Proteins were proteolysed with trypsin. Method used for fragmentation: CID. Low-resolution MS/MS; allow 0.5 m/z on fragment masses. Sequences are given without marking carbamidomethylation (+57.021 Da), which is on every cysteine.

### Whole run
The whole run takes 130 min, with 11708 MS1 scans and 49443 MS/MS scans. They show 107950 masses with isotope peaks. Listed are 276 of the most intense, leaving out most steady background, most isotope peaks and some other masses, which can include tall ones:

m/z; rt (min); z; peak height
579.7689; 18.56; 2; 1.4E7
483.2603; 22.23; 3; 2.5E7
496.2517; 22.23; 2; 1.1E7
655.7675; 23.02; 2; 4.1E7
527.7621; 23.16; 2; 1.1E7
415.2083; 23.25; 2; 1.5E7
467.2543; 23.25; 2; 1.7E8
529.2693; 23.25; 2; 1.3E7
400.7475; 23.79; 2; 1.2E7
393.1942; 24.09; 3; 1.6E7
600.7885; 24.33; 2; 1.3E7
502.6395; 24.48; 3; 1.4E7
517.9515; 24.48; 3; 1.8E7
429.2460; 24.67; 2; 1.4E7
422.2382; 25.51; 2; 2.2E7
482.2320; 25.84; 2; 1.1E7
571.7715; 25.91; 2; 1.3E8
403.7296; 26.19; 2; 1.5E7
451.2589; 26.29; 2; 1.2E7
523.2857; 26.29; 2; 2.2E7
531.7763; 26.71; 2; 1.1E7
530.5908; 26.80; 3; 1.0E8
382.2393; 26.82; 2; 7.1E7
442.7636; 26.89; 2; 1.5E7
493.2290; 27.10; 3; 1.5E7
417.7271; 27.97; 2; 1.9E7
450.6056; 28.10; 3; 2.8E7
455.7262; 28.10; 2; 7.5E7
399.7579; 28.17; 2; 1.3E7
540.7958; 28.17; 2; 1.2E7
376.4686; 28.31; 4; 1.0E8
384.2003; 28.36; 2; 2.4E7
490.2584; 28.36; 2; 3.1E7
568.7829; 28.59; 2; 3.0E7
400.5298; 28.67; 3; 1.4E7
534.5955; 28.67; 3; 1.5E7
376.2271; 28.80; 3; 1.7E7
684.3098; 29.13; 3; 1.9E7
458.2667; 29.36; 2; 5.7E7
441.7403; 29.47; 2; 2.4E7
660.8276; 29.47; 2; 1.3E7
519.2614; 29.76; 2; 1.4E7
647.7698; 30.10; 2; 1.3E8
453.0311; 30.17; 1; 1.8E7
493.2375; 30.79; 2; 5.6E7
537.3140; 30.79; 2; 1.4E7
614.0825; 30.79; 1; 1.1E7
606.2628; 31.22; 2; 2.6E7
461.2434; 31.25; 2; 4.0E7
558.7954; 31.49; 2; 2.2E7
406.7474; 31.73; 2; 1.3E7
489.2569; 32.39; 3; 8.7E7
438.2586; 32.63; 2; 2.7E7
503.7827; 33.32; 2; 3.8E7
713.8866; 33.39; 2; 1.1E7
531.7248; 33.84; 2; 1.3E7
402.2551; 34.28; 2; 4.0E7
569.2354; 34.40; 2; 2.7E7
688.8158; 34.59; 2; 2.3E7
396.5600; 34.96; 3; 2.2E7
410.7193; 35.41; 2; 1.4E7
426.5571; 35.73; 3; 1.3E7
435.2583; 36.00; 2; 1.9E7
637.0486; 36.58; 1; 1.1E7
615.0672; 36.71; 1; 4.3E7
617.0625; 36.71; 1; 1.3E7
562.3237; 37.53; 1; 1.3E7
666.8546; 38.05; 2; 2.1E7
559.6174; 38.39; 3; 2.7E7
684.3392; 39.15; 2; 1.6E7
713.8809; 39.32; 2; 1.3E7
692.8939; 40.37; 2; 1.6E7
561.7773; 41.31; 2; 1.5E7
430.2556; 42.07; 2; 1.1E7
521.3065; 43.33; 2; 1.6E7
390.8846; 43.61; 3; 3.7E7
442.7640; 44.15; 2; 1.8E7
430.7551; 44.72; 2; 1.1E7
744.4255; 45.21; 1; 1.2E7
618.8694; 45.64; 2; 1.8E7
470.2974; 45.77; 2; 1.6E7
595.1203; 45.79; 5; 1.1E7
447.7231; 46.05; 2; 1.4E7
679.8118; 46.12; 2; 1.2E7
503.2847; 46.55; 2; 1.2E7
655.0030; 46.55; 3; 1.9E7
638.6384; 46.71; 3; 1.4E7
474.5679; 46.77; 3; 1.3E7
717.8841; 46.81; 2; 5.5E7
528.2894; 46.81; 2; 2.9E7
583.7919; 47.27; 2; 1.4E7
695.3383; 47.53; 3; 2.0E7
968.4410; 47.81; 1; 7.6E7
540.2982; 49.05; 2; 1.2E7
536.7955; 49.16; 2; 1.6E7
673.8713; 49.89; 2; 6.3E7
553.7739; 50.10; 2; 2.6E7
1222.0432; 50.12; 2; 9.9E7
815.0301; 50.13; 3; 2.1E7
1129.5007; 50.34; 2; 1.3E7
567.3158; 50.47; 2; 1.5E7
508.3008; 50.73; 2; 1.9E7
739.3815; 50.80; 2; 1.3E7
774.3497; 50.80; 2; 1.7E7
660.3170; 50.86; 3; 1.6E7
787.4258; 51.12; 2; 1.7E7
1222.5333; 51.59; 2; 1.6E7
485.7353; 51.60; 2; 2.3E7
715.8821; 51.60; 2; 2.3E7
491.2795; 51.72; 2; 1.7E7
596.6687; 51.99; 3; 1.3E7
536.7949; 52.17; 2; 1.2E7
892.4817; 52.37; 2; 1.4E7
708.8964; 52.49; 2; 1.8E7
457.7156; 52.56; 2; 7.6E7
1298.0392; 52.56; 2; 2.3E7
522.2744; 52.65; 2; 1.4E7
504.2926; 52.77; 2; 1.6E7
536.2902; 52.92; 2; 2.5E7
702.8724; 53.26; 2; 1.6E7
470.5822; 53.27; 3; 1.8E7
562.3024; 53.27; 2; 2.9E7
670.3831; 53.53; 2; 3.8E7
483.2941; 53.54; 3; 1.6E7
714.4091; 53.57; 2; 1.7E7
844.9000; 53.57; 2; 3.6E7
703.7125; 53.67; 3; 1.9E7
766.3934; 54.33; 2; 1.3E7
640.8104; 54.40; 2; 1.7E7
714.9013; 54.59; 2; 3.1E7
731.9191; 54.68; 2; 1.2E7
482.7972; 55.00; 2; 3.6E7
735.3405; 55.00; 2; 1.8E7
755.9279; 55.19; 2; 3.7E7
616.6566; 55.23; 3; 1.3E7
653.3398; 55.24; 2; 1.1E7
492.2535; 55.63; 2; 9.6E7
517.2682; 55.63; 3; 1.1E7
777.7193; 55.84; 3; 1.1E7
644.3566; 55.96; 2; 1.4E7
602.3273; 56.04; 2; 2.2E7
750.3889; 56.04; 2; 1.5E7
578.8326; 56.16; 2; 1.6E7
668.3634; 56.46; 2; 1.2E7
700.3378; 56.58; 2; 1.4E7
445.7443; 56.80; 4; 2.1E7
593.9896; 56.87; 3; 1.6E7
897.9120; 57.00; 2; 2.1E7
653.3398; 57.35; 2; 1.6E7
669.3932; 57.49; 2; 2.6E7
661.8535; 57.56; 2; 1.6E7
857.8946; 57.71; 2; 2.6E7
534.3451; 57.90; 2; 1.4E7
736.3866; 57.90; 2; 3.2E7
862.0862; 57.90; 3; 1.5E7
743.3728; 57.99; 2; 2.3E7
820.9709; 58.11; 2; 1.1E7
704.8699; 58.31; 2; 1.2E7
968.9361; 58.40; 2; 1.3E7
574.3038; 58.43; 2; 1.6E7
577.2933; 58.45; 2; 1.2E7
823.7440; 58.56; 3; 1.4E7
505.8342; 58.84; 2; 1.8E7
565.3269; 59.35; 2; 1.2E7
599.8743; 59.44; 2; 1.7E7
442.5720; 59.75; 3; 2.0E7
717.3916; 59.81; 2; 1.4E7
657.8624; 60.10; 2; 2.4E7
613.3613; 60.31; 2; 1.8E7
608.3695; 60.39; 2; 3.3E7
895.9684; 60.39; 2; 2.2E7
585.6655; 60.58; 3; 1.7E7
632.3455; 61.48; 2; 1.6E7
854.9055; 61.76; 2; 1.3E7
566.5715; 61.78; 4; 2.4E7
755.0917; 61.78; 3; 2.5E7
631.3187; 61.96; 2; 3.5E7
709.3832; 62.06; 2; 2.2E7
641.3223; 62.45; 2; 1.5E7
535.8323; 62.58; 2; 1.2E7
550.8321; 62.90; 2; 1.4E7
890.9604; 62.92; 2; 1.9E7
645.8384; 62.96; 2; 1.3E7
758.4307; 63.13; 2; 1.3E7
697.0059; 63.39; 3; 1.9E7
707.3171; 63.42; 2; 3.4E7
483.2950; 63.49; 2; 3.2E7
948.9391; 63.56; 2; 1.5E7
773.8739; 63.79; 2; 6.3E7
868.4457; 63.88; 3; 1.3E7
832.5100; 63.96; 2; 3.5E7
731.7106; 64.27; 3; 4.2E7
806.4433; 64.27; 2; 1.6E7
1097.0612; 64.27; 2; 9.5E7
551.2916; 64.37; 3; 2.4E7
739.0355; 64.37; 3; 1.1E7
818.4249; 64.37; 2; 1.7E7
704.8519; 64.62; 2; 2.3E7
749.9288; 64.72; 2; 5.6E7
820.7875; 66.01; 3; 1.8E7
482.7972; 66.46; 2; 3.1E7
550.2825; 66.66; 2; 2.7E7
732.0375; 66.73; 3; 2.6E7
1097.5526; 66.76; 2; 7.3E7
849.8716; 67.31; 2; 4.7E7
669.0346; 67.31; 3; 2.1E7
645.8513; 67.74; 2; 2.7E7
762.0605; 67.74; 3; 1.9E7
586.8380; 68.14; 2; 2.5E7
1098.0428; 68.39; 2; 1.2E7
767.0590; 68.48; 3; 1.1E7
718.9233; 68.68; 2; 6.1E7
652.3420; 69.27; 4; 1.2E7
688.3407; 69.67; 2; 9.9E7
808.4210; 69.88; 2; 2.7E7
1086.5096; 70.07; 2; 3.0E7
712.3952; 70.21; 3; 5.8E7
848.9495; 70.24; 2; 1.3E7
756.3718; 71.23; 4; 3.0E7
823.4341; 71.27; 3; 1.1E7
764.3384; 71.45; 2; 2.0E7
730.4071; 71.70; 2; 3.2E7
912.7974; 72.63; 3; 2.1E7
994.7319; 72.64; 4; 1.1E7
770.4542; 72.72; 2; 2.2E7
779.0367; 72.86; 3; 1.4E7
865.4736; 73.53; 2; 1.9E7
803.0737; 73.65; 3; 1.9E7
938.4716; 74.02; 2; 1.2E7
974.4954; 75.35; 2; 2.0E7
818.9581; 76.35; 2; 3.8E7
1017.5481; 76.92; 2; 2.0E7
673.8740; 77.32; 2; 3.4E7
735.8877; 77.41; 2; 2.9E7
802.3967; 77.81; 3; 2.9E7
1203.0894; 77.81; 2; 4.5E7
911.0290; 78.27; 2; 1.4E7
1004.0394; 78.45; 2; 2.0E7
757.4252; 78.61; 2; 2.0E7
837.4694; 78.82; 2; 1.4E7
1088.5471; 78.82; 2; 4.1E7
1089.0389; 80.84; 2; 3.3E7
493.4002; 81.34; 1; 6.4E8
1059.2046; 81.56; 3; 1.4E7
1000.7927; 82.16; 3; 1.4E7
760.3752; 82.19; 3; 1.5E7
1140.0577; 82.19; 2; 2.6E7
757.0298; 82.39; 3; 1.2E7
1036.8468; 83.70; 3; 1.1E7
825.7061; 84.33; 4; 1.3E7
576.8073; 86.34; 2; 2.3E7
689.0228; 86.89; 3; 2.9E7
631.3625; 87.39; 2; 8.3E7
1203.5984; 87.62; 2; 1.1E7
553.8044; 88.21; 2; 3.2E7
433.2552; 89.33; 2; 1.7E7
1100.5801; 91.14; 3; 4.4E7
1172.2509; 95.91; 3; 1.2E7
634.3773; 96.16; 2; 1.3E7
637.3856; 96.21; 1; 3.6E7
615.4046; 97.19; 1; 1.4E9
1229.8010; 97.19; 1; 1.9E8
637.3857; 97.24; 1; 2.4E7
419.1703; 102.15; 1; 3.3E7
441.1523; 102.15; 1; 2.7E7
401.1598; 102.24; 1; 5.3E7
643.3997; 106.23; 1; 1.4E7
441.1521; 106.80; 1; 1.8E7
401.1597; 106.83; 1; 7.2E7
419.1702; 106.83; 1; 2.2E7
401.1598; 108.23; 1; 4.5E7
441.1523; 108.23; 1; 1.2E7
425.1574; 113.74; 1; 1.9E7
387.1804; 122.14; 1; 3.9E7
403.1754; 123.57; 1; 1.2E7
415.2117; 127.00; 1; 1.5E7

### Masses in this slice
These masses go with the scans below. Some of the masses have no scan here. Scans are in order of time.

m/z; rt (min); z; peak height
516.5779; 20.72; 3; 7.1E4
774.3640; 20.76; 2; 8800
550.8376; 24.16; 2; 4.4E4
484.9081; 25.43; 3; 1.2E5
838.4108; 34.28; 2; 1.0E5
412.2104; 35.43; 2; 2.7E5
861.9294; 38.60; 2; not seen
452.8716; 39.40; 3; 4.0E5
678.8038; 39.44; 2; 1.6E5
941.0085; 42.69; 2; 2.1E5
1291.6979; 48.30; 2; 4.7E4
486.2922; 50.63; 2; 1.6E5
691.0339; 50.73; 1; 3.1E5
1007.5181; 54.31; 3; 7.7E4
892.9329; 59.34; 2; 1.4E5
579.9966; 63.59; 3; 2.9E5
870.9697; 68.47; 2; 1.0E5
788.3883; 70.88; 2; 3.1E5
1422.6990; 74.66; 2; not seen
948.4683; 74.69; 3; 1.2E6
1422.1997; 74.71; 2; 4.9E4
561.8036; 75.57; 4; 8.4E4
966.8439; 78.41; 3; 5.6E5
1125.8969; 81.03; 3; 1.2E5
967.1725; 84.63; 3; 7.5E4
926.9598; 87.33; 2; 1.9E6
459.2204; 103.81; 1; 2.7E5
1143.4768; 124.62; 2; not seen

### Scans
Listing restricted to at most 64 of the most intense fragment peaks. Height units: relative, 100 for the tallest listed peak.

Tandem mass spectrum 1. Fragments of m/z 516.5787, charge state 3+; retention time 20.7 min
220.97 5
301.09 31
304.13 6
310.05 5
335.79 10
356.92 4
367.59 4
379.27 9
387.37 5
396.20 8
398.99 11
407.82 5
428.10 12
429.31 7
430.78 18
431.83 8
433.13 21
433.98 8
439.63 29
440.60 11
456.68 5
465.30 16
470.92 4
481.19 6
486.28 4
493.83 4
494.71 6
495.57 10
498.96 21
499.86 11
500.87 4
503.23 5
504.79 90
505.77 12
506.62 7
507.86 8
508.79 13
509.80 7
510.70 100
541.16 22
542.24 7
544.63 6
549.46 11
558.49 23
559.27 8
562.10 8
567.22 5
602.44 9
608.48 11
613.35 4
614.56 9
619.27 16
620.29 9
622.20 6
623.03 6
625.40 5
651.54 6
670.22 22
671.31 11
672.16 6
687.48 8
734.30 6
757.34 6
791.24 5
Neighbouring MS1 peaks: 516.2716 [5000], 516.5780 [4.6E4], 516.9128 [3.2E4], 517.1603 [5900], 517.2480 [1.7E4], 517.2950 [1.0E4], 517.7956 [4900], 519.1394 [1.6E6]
Fragment matches: y2 +ER (304.13), y3 +E (433.13), y4 +E (562.10), y5 +G (619.27), y6 +D (734.30), y7 +G (791.24), y7++ (396.20), y8++ +S (439.63), b4 (428.10), b5 +I (541.16), b6 +E (670.22), b6++ (335.79), b7 +S (757.34), b7++ (379.27), b9++ +GD (465.30), b11++ +GE (558.49), parent-H2O+++ (510.70), y3 iso1 (433.98), b5 iso1 (542.24), b6 iso1 (671.31)
Suggested sequence: KAVEIESGDGEEER - 99%

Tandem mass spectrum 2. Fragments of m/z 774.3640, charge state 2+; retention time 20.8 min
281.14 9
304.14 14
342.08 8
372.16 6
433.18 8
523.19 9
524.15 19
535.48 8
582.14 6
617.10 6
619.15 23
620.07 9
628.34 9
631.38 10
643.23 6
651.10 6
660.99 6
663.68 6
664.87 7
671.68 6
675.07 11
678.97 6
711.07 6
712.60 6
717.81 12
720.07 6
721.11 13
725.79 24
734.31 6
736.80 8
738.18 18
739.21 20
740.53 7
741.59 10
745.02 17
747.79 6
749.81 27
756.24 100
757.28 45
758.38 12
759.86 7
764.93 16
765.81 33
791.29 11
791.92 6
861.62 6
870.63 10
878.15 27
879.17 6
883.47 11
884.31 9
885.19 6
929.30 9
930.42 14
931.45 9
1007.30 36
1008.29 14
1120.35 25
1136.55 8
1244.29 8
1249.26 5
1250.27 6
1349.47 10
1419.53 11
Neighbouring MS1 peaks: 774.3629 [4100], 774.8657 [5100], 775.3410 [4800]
The same neutral mass as scan 1, at another charge and at about the same time. The peaks in common include that scan's y2, y3, y5, y6 and y7.
Fragment matches: y2 +ER (304.14), y3 +E (433.18), y5 +GE (619.15), y6 +D (734.31), y7 +G (791.29), y8 +S (878.15), y9 +E (1007.30), y10 +I (1120.35), y13 +AVE (1419.53), b9 (929.30), b3-H2O (281.14), b5-H2O (523.19), b5-NH3 (524.15), b7-H2O (739.21), y5 iso1 (620.07), y8 iso1 (879.17), y9 iso1 (1008.29)
Suggested sequence: KAVEIESGDGEEER - 99%

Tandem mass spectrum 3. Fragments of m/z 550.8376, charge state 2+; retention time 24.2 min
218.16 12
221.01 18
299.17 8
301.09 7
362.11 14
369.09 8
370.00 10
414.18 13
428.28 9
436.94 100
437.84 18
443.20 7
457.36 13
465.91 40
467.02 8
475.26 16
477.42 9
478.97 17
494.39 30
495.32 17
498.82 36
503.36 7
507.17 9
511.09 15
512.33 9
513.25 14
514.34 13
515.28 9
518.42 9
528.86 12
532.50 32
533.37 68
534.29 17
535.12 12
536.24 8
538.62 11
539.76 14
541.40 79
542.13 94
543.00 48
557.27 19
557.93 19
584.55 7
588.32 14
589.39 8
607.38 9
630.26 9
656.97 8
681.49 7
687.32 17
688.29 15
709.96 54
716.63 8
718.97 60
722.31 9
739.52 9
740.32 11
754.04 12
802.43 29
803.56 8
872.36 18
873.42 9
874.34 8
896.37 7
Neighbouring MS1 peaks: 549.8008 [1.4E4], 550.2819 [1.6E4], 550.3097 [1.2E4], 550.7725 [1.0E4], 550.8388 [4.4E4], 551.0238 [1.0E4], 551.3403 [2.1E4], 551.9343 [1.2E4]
Fragment matches: y3 +TNK (362.11), y4 +I (475.26), y5 +I (588.32), y6 +V (687.32), y7 +D (802.43), y8++ +K (465.91), y9++ +G (494.39), b3 +IGK (299.17), b4 +D (414.18), b5 +V (513.25), b7 +II (739.52), b7-NH3 (722.31), parent-H2O++ (542.13), y7 iso1 (803.56)
Suggested sequence: IGKDVIITNK - 99%

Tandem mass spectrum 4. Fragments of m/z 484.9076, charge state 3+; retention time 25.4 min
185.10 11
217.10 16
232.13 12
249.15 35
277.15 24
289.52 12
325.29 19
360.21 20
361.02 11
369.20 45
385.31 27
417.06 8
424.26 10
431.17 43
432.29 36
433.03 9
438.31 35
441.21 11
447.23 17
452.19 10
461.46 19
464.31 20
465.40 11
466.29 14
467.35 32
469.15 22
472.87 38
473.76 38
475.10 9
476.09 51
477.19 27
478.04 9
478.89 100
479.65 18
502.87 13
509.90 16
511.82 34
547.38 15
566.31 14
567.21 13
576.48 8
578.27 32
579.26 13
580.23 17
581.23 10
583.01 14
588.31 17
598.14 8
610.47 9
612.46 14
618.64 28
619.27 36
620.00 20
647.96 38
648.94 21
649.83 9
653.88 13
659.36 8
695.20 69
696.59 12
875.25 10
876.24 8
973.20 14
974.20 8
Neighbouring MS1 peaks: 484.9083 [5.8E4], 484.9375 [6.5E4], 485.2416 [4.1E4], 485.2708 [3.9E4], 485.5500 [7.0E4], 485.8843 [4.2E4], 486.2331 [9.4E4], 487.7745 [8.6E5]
Fragment matches: y3 +NAR (360.21), y4 +A (431.17), y5 +F (578.27), y6++ +A (325.29), y9++ +ETA (476.09), y12++ +ASK (619.27), b2 +SE (217.10), b9 (875.25), b9++ (438.31), b10++ +F (511.82), b11++ +A (547.38), parent-H2O+++ (478.89), y5 iso1 (579.26)
Suggested sequence: SEASKETAAFANAR - 99%

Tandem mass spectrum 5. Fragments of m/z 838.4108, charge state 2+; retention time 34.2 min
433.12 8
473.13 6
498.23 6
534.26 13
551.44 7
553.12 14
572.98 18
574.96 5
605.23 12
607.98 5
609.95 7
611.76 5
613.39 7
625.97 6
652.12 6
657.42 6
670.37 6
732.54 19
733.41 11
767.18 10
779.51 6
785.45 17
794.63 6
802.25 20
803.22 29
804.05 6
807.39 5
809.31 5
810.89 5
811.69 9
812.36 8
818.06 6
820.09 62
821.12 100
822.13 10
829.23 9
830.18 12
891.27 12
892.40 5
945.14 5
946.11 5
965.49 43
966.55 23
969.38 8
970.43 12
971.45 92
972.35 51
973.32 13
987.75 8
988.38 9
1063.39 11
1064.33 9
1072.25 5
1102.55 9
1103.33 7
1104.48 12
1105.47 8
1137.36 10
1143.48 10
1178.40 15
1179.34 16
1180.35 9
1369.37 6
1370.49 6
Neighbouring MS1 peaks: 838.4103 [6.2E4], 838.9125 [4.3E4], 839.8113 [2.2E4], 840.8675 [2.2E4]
Fragment matches: y5 (433.12), y6 +T (534.26), y7 +A (605.23), y9 +SQ (820.09), y10 +A (891.27), y12 +GD (1063.39), y13 +D (1178.40), y16++ +DGL (732.54), b5 (498.23), b6 +D (613.39), b7 +G (670.37), b8 +D (785.45), y9-H2O (802.25), y9-NH3 (803.22), y11-H2O (988.38), b7-H2O (652.12), b8-H2O (767.18), parent-H2O++ (829.23), y9-NH3 iso1 (804.05), y10 iso1 (892.40), y12 iso1 (1064.33)
Suggested sequence: IVDGLDGDASQATTAGGK - 99%

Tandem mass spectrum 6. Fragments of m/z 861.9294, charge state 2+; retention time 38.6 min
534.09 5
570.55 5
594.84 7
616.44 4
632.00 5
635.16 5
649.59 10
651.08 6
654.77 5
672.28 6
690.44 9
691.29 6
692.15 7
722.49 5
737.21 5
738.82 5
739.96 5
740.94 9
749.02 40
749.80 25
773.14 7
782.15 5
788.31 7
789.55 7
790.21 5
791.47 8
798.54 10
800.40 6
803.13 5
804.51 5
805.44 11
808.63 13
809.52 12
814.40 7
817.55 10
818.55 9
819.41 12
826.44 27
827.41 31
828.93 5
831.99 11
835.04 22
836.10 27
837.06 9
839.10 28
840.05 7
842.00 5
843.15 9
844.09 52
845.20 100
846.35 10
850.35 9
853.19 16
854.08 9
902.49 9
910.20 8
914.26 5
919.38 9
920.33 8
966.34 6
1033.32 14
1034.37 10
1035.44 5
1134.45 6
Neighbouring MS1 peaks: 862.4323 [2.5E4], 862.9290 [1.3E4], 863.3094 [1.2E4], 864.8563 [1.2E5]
Fragment matches: y7 (805.44), y9 +GG (919.38), y10 +N (1033.32), y15++ (749.02), b7 (690.44), b8 +N (804.51), y7-NH3 (788.31), y9-NH3 (902.49), b7-H2O (672.28), parent-H2O++ (853.19), y10 iso1 (1034.37)
Suggested sequence: IIYGGSVNGGNCAELAK - 90%

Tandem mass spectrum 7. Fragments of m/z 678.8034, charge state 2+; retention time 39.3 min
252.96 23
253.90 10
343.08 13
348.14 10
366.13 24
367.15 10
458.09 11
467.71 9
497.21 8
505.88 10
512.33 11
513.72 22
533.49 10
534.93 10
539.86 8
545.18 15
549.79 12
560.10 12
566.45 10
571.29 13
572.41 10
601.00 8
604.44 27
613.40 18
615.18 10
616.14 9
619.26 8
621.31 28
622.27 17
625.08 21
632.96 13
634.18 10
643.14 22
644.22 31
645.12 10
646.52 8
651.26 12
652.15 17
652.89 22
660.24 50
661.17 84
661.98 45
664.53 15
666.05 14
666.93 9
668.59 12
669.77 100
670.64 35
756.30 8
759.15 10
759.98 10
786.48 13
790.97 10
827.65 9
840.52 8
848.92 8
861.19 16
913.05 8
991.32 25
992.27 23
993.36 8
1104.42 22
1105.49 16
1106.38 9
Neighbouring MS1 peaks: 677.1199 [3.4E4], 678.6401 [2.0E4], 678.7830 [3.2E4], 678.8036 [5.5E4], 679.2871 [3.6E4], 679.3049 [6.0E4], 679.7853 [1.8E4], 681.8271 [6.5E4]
Fragment matches: y3 +APR (343.08), y4 +D (458.09), y5 +W (644.22), y6 +D (759.15), y8 +MT (991.32), y9 +I (1104.42), y10++ +H (621.31), b2 +DH (252.96), b3 +I (366.13), b4 +M (497.21), b3-H2O (348.14), parent-H2O++ (669.77), y5 iso1 (645.12), y9 iso1 (1105.49)
Suggested sequence: DHIMTDWDAPR - 99%

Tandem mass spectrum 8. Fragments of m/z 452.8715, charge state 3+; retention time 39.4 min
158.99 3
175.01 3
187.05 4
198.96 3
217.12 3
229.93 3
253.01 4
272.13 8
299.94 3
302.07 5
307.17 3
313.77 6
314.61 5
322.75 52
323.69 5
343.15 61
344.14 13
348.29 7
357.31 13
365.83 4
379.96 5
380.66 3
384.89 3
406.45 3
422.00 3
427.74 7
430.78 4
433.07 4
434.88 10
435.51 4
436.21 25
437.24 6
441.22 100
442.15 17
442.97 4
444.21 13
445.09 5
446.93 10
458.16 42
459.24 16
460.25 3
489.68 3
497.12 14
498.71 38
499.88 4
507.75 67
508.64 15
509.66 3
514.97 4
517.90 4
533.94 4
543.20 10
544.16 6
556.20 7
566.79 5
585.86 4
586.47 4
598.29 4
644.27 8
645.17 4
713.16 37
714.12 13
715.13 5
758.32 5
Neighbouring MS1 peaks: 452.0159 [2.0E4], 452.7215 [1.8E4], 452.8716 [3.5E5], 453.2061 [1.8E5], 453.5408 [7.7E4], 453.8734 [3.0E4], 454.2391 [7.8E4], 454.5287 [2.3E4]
The same neutral mass as scan 7, at another charge and at about the same time. The peaks in common include that scan's b2, b4, y3, y4 and y5.
Fragment matches: y1 +R (175.01), y2 +P (272.13), y3 +A (343.15), y4 +D (458.16), y5 +W (644.27), y5++ (322.75), y7++ +TD (430.78), b2 +DH (253.01), b4 +IM (497.12), b5 +T (598.29), b6 +D (713.16), b6++ (357.31), b8++ +WD (507.75), b9++ +A (543.20), b8-H2O++ (498.71), b7-H2O++ or y4-NH3 (441.22), parent-H2O+++ (446.93), W immonium (158.99), y4 iso1 (459.24), b6 iso1 (714.12)
Suggested sequence: DHIMTDWDAPR - 99%

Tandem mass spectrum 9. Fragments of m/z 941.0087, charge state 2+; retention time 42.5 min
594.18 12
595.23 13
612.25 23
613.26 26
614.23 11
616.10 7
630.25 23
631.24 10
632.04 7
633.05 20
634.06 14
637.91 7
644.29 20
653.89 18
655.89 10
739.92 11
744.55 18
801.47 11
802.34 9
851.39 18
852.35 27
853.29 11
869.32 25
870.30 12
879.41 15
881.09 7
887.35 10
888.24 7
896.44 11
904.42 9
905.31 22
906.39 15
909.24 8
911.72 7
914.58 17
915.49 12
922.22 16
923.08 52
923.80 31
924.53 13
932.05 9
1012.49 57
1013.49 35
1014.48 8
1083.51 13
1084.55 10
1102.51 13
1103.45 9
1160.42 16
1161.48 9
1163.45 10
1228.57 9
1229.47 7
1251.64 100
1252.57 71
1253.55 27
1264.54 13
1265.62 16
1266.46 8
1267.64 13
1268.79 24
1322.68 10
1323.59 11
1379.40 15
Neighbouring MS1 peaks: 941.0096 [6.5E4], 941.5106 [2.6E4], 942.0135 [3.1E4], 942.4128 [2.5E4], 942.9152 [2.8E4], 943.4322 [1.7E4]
Fragment matches: y6 (644.29), y8 +SA (802.34), y9 +L (915.49), y10 +P (1012.49), y11 +A (1083.51), y13 +PA (1251.64), y14 +A (1322.68), b6 (630.25), b9 +PAA (869.32), b6-H2O (612.25), b6-NH3 (613.26), b9-H2O (851.39), b9-NH3 (852.35), parent-H2O++ (932.05), b6-NH3 iso1 (614.23), b6 iso1 (631.24), b9-NH3 iso1 (853.29), b9 iso1 (870.30), y10 iso1 (1013.49), y11 iso1 (1084.55), y13 iso1 (1252.57)
Suggested sequence: IENTTAPAAPLSAPVATTR - 90%

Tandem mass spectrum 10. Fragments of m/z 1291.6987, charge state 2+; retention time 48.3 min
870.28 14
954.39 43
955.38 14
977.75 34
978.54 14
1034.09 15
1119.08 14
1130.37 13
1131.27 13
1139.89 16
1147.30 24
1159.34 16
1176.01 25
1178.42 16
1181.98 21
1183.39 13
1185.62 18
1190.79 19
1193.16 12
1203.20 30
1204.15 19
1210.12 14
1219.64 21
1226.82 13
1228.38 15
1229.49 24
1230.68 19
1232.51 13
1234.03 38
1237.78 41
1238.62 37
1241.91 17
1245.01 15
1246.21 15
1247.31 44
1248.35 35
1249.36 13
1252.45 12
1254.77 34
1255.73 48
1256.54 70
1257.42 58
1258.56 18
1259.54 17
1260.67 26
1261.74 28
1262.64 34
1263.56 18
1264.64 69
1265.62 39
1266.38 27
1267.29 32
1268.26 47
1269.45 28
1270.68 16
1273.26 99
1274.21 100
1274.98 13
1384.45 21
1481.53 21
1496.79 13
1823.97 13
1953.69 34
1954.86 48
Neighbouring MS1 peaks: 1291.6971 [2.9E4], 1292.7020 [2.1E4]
Fragment matches: y13 (1256.54), y20 (1953.69), y20++ (977.75), y21++ +L (1034.09), y23++ +IL (1147.30), b19 (1823.97), y13 iso1 (1257.42), y20 iso1 (1954.86)
Suggested sequence: SSGGILLPTTAQAKPQSGEVVAVGEGK via the M+1 peak - 75%

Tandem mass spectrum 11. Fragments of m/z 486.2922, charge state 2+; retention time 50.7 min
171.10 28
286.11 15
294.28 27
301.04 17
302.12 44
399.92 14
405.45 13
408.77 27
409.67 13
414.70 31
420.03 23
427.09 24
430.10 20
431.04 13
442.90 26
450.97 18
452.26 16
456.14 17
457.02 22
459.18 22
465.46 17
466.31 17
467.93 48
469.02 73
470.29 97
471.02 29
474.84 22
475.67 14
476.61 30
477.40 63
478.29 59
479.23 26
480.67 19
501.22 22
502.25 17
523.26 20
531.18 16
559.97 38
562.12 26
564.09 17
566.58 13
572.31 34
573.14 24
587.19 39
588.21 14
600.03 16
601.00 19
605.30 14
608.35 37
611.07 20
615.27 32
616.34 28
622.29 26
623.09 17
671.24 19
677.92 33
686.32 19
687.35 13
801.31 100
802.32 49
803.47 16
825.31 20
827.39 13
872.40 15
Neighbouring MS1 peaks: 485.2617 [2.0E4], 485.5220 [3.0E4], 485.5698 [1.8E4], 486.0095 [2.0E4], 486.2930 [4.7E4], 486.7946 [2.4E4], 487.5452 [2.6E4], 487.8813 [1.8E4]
Fragment matches: y5 (615.27), y6 +A (686.32), y7 +D (801.31), y8 +A (872.40), b2 +VA (171.10), b3 +D (286.11), b5 +AL (470.29), b8 +ELI (825.31), b5-H2O (452.26), parent-H2O++ (477.40), y7 iso1 (802.32)
Suggested sequence: VADALELIK - 99%

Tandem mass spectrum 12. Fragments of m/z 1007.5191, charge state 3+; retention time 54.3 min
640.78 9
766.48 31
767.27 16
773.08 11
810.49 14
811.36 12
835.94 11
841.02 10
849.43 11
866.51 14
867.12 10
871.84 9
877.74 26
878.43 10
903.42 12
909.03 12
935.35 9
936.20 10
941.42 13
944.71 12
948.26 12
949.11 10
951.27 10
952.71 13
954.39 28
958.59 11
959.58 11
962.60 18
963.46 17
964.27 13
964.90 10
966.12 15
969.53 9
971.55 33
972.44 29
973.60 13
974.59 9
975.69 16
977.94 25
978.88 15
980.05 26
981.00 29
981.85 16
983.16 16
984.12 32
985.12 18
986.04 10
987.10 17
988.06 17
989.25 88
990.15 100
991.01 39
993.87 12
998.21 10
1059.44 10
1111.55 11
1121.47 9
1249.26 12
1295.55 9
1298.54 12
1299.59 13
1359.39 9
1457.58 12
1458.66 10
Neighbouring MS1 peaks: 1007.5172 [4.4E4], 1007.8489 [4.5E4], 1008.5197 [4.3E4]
Fragment matches: y9 (903.42), y23++ (1249.26)
Suggested sequence: KASHVALECTLQSHPNMVILGEEVAASK via the M+1 peak - 40%

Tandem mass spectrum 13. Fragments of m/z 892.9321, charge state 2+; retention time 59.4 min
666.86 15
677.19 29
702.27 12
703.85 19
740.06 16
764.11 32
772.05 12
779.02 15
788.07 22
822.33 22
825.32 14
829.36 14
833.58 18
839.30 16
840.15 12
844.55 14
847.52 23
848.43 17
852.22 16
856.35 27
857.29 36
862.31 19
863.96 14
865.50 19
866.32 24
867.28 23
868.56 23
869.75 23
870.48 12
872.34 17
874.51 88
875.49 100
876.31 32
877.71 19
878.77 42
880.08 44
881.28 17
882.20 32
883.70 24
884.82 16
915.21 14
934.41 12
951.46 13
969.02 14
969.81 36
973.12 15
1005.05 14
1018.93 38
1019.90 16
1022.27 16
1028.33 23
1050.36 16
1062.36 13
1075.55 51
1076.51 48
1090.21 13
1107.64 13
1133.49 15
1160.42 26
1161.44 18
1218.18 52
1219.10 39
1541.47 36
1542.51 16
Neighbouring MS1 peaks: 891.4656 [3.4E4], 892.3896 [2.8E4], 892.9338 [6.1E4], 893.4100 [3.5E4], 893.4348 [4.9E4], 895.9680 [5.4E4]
Fragment matches: y7 (677.19), y8 +S (764.11), y10 +YT (1028.33), b15 (1541.47), parent-H2O++ (883.70), b15 iso1 (1542.51)
Suggested sequence: NDIAVIMYTSGSTGMPK - 90%

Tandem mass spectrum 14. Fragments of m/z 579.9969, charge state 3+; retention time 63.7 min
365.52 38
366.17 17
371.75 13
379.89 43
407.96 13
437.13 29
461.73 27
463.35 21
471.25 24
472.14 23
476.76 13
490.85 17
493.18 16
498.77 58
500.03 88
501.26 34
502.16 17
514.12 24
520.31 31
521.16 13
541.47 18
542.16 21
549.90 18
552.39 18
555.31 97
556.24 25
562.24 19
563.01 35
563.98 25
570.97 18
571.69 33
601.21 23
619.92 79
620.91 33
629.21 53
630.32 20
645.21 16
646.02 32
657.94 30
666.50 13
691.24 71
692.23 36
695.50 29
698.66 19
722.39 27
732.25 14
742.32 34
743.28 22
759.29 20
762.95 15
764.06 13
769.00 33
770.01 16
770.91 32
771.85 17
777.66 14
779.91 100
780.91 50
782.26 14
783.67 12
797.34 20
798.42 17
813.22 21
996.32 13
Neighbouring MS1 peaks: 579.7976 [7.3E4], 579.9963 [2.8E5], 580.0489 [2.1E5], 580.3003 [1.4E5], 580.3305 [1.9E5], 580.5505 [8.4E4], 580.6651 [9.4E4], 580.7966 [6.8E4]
Fragment matches: y4 (500.03), y5 +E (629.21), y6 +I (742.32), y7 +A (813.22), y8++ +Q (471.25), y13++ (777.66), b7 (797.34), b8++ +Q (463.35), b9++ +A (498.77), b10++ +I (555.31), b11++ +E (619.92), b14++ +PLD (782.26), y5 iso1 (630.32), y6 iso1 (743.28)
Suggested sequence: AIKEELLQAIEPLDR - 99%

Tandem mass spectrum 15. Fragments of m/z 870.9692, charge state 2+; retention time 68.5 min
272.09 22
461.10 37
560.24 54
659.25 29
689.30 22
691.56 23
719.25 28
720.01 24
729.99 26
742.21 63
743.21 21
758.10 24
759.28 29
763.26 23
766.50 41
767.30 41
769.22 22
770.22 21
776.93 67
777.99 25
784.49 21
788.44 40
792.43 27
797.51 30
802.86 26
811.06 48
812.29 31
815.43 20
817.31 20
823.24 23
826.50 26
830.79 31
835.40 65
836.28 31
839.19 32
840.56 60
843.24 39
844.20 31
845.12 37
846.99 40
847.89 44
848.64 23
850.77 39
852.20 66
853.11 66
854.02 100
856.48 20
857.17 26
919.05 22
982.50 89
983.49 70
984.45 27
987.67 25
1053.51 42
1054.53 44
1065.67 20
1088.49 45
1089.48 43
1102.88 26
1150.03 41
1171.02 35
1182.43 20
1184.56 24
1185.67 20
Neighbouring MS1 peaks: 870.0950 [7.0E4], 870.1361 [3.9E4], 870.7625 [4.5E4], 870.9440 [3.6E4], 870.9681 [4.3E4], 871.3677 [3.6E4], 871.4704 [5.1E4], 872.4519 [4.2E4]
Fragment matches: y4 (461.10), y5 +V (560.24), y6 +V (659.25), y9 +PIL (982.50), y10 +A (1053.51), y11 +M (1184.56), y15++ (835.40), b7 (759.28), b8 +P (856.48), y2-NH3 (272.09), y15-H2O++ (826.50), b7-NH3 (742.21), b7-NH3 iso1 (743.21), y9 iso1 (983.49), y11 iso1 (1185.67)
Suggested sequence: ALENEMAPILVVATNR - 99%

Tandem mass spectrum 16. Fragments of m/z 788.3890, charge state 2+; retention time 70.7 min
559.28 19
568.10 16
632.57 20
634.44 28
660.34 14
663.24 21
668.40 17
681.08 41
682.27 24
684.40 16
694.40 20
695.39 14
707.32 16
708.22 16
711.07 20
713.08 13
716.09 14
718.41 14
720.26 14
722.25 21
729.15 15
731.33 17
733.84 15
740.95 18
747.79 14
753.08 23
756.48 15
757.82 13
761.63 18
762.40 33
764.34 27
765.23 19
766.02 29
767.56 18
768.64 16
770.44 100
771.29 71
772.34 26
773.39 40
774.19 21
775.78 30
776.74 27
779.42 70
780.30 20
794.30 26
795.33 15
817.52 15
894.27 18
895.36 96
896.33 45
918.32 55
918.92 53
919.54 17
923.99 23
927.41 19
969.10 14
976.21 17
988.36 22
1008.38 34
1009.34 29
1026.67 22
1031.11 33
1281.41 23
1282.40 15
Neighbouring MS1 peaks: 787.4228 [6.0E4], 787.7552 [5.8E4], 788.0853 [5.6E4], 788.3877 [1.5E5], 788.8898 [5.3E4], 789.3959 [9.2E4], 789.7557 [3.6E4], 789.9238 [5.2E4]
Fragment matches: y6 (707.32), y7 +S (794.30), y8 +T (895.36), y9 +L (1008.38), y12 +SDA (1281.41), b5 (568.10), b6 +L (681.08), b6-H2O (663.24), parent-H2O++ (779.42), y7 iso1 (795.33), y8 iso1 (896.33), y12 iso1 (1282.40)
Suggested sequence: FFSDALTSNFDALK - 90%

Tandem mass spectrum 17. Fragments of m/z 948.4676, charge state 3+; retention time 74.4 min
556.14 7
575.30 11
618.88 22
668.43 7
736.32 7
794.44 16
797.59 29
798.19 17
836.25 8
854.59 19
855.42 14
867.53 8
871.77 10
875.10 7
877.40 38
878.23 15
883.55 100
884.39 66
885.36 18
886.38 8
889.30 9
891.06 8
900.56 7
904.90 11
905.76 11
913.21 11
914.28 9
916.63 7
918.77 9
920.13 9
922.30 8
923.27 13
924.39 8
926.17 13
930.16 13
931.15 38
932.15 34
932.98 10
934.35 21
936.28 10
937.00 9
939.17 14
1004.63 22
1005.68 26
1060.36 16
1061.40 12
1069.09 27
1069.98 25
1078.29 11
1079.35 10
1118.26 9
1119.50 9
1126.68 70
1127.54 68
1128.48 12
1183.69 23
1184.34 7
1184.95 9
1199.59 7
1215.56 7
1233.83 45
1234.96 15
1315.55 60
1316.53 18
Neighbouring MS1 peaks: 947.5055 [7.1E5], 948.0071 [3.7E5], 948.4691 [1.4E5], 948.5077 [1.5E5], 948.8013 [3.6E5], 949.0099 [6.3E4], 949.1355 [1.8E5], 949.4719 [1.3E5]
Fragment matches: y11++ (618.88), y12++ +V (668.43), y16++ (883.55), y18++ +IE (1004.63), y19++ +E (1069.09), y20++ +D (1126.68), y22++ +TL (1233.83), y23++ +Y (1315.55), y23+++ (877.40), b7 (836.25), y10++ or b5-NH3 (575.30)
Suggested sequence: LTYTLDEIEGPFEVSPDGTVKFEEK - 90%

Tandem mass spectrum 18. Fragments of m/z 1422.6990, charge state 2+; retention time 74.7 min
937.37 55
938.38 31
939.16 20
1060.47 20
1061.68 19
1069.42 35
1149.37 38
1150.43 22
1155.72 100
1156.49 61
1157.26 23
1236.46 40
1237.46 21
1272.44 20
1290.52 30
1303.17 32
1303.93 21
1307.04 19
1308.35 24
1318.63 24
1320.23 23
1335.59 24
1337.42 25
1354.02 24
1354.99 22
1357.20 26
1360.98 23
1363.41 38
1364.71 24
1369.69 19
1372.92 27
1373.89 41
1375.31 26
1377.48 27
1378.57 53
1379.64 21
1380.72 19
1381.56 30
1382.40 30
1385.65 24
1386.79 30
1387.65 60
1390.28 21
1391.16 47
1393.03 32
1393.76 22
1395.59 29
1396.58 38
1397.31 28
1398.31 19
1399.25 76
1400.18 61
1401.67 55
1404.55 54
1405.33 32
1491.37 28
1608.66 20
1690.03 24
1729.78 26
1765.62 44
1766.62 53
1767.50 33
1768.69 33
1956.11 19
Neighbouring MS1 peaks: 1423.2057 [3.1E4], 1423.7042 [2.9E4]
Fragment matches: y8 (937.37), y10 +PD (1149.37), y11 +S (1236.46), y12 +V (1335.59), y16 (1765.62), y19++ +EIE (1069.42), b9-H2O (1060.47), y8 iso1 (938.38), y10 iso1 (1150.43), y11 iso1 (1237.46), y16 iso1 (1766.62)
Suggested sequence: LTYTLDEIEGPFEVSPDGTVKFEEK via the M+1 peak - 90%

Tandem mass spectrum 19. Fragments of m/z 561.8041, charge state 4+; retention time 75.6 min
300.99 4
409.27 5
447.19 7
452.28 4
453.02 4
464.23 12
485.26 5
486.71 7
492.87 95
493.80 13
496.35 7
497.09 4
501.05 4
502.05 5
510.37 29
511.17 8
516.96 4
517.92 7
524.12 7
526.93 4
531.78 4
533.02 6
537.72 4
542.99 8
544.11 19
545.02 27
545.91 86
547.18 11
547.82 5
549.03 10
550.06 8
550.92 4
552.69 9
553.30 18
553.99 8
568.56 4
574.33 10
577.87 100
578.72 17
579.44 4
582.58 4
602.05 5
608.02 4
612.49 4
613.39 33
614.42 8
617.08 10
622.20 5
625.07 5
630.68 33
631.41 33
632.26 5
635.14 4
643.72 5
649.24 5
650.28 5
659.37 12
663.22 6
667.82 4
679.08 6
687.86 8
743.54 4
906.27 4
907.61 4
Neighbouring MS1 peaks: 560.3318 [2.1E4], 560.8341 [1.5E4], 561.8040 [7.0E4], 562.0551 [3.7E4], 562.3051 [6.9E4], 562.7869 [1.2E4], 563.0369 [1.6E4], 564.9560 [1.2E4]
Fragment matches: y8++ (464.23), y9++ +G (492.87), y11++ +GL (577.87), y12++ +A (613.39), b10++ (510.37), b11++ +A (545.91), b12++ +G (574.33), b13++ +L (630.68), b14++ +G (659.37)
Suggested sequence: GIGHAIVEELAGLGAIVHTCAR - 90%

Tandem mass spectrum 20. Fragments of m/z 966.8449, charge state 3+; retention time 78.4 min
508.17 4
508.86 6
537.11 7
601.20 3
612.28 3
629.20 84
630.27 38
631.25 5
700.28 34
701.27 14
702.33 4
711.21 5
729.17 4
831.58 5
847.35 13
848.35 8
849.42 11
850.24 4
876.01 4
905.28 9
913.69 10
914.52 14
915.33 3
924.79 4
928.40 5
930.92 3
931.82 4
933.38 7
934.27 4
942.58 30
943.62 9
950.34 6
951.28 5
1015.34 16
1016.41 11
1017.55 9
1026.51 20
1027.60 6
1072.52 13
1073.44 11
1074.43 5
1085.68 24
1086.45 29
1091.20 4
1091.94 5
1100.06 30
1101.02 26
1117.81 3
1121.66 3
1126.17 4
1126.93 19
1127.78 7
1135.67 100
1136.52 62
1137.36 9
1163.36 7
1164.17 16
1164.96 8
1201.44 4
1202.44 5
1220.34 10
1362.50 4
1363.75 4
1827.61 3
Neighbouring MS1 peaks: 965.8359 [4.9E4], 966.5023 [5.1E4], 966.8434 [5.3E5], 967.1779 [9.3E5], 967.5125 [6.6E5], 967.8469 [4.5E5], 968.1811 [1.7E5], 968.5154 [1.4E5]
Fragment matches: y5 (629.20), y6 +A (700.28), y7 +F (847.35), y9 +PA (1015.34), y9++ (508.17), y10 +G (1072.52), y11 +E (1201.44), y11++ (601.20), y20++ (1085.68), y22++ +GV (1163.36), y23++ +L (1220.34), b8 (729.17), b17++ (849.42), b18++ +E (913.69), b19++ +G (942.58), b21++ +PA (1026.51), b22++ +F (1100.06), b23++ +A (1135.67), b27++ (1362.50), b19-H2O++ (933.38), b18-H2O++ or b18-NH3++ (905.28), y6 iso1 (701.27), y7 iso1 (848.35), y9 iso1 (1016.41)
Suggested sequence: STSALLGVPLGHNSSYLEGPAFAPPFIR - 90%

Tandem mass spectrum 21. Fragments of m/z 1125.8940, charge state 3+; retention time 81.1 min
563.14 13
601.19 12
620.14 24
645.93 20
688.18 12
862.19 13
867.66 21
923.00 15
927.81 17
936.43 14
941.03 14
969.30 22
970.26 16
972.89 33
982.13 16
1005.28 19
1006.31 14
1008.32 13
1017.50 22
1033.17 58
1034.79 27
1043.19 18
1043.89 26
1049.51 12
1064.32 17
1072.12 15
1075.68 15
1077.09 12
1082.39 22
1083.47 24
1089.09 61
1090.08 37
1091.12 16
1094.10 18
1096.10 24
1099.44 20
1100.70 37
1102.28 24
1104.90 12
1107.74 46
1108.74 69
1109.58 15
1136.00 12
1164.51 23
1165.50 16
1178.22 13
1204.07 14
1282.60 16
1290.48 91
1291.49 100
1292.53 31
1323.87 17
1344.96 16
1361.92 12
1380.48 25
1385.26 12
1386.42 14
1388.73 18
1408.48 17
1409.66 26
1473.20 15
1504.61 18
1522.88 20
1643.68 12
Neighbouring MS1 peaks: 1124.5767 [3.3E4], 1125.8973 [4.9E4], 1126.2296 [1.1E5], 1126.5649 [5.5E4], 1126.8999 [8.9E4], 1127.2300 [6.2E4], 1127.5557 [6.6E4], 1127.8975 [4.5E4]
Fragment matches: y12 (1290.48), y12++ (645.93), y14 +DV (1504.61), y17++ +SAA (867.66), y24++ (1204.07), y27++ +PAL (1344.96), b6 (601.19), b7 +S (688.18), b10 +PAL (969.30), b11 +L (1082.39), b29++ (1385.26), b20++ or y19-H2O++ (936.43), b10 iso1 (970.26)
Suggested sequence: IEATDASPALLETSSGVSAADVPSSELAVESLMK - 60%

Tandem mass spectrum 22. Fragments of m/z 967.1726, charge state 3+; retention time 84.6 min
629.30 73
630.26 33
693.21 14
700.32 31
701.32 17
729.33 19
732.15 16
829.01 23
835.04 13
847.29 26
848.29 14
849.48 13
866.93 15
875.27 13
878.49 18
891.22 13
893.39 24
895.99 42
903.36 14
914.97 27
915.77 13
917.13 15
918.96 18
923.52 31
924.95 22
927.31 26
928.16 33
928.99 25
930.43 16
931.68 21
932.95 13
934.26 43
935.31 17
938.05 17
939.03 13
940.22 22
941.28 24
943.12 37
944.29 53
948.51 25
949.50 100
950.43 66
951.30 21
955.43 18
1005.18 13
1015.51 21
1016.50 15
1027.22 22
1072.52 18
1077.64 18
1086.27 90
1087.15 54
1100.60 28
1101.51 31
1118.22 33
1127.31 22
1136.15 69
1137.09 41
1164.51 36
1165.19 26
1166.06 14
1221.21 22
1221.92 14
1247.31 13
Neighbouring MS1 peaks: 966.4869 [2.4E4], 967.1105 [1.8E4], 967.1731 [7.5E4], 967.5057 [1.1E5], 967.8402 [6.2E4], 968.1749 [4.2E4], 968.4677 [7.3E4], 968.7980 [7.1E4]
Compared with scan 20, the neutral mass is about 0.98 Da heavier. Shared peaks include that scan's b8, y5, y6, y7, y9 and y10.
Fragment matches: y5 (629.30), y6 +A (700.32), y7 +F (847.29), y9 +PA (1015.51), y10 +G (1072.52), y20++ (1086.27), y22++ +GV (1164.51), b8 (729.33), b19++ (943.12), b21++ +PA (1027.22), b22++ +F (1100.60), y6 iso1 (701.32), y7 iso1 (848.29), y9 iso1 (1016.50)
Suggested sequence: STSALLGVPLGHN[Deamidated]SSYLEGPAFAPPFIR - 70%

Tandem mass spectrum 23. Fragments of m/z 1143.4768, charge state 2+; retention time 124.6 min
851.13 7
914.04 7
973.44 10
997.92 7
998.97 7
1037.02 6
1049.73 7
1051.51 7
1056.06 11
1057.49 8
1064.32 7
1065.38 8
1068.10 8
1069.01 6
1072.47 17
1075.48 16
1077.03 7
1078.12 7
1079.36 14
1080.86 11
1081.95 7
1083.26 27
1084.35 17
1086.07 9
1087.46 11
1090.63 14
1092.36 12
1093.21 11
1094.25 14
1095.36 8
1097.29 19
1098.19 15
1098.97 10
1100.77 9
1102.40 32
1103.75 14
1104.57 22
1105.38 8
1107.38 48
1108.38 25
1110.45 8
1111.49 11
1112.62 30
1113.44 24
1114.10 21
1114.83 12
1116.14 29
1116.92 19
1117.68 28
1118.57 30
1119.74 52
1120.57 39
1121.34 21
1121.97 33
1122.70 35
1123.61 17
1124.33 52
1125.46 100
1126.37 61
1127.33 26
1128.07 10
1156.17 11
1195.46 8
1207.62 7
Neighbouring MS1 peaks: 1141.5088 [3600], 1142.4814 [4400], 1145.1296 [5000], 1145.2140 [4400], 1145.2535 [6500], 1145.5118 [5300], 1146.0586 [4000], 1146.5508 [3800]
Fragment matches: no ion series assigned
Suggested sequence: none found

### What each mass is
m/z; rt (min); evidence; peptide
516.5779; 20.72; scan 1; KAVEIESGDGEEER
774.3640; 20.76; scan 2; KAVEIESGDGEEER
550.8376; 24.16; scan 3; IGKDVIITNK
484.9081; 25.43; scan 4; SEASKETAAFANAR
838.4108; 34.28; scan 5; IVDGLDGDASQATTAGGK
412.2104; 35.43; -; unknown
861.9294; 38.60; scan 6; IIYGGSVNGGNCAELAK
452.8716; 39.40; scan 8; DHIMTDWDAPR
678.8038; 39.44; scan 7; DHIMTDWDAPR
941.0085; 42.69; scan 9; IENTTAPAAPLSAPVATTR
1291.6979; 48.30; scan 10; SSGGILLPTTAQAKPQSGEVVAVGEGK via the M+1 peak (uncertain)
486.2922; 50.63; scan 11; VADALELIK
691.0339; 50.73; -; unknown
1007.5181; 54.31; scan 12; KASHVALECTLQSHPNMVILGEEVAASK via the M+1 peak (only a guess)
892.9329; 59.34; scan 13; NDIAVIMYTSGSTGMPK
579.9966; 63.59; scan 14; AIKEELLQAIEPLDR
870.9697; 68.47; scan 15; ALENEMAPILVVATNR
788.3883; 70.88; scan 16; FFSDALTSNFDALK
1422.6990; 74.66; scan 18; LTYTLDEIEGPFEVSPDGTVKFEEK via the M+1 peak
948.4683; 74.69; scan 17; LTYTLDEIEGPFEVSPDGTVKFEEK
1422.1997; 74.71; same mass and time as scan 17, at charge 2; LTYTLDEIEGPFEVSPDGTVKFEEK
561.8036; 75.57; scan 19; GIGHAIVEELAGLGAIVHTCAR
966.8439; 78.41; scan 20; STSALLGVPLGHNSSYLEGPAFAPPFIR
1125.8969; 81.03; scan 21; IEATDASPALLETSSGVSAADVPSSELAVESLMK (uncertain)
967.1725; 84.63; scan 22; STSALLGVPLGHN[Deamidated]SSYLEGPAFAPPFIR (uncertain)
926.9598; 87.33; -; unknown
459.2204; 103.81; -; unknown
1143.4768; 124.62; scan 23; unknown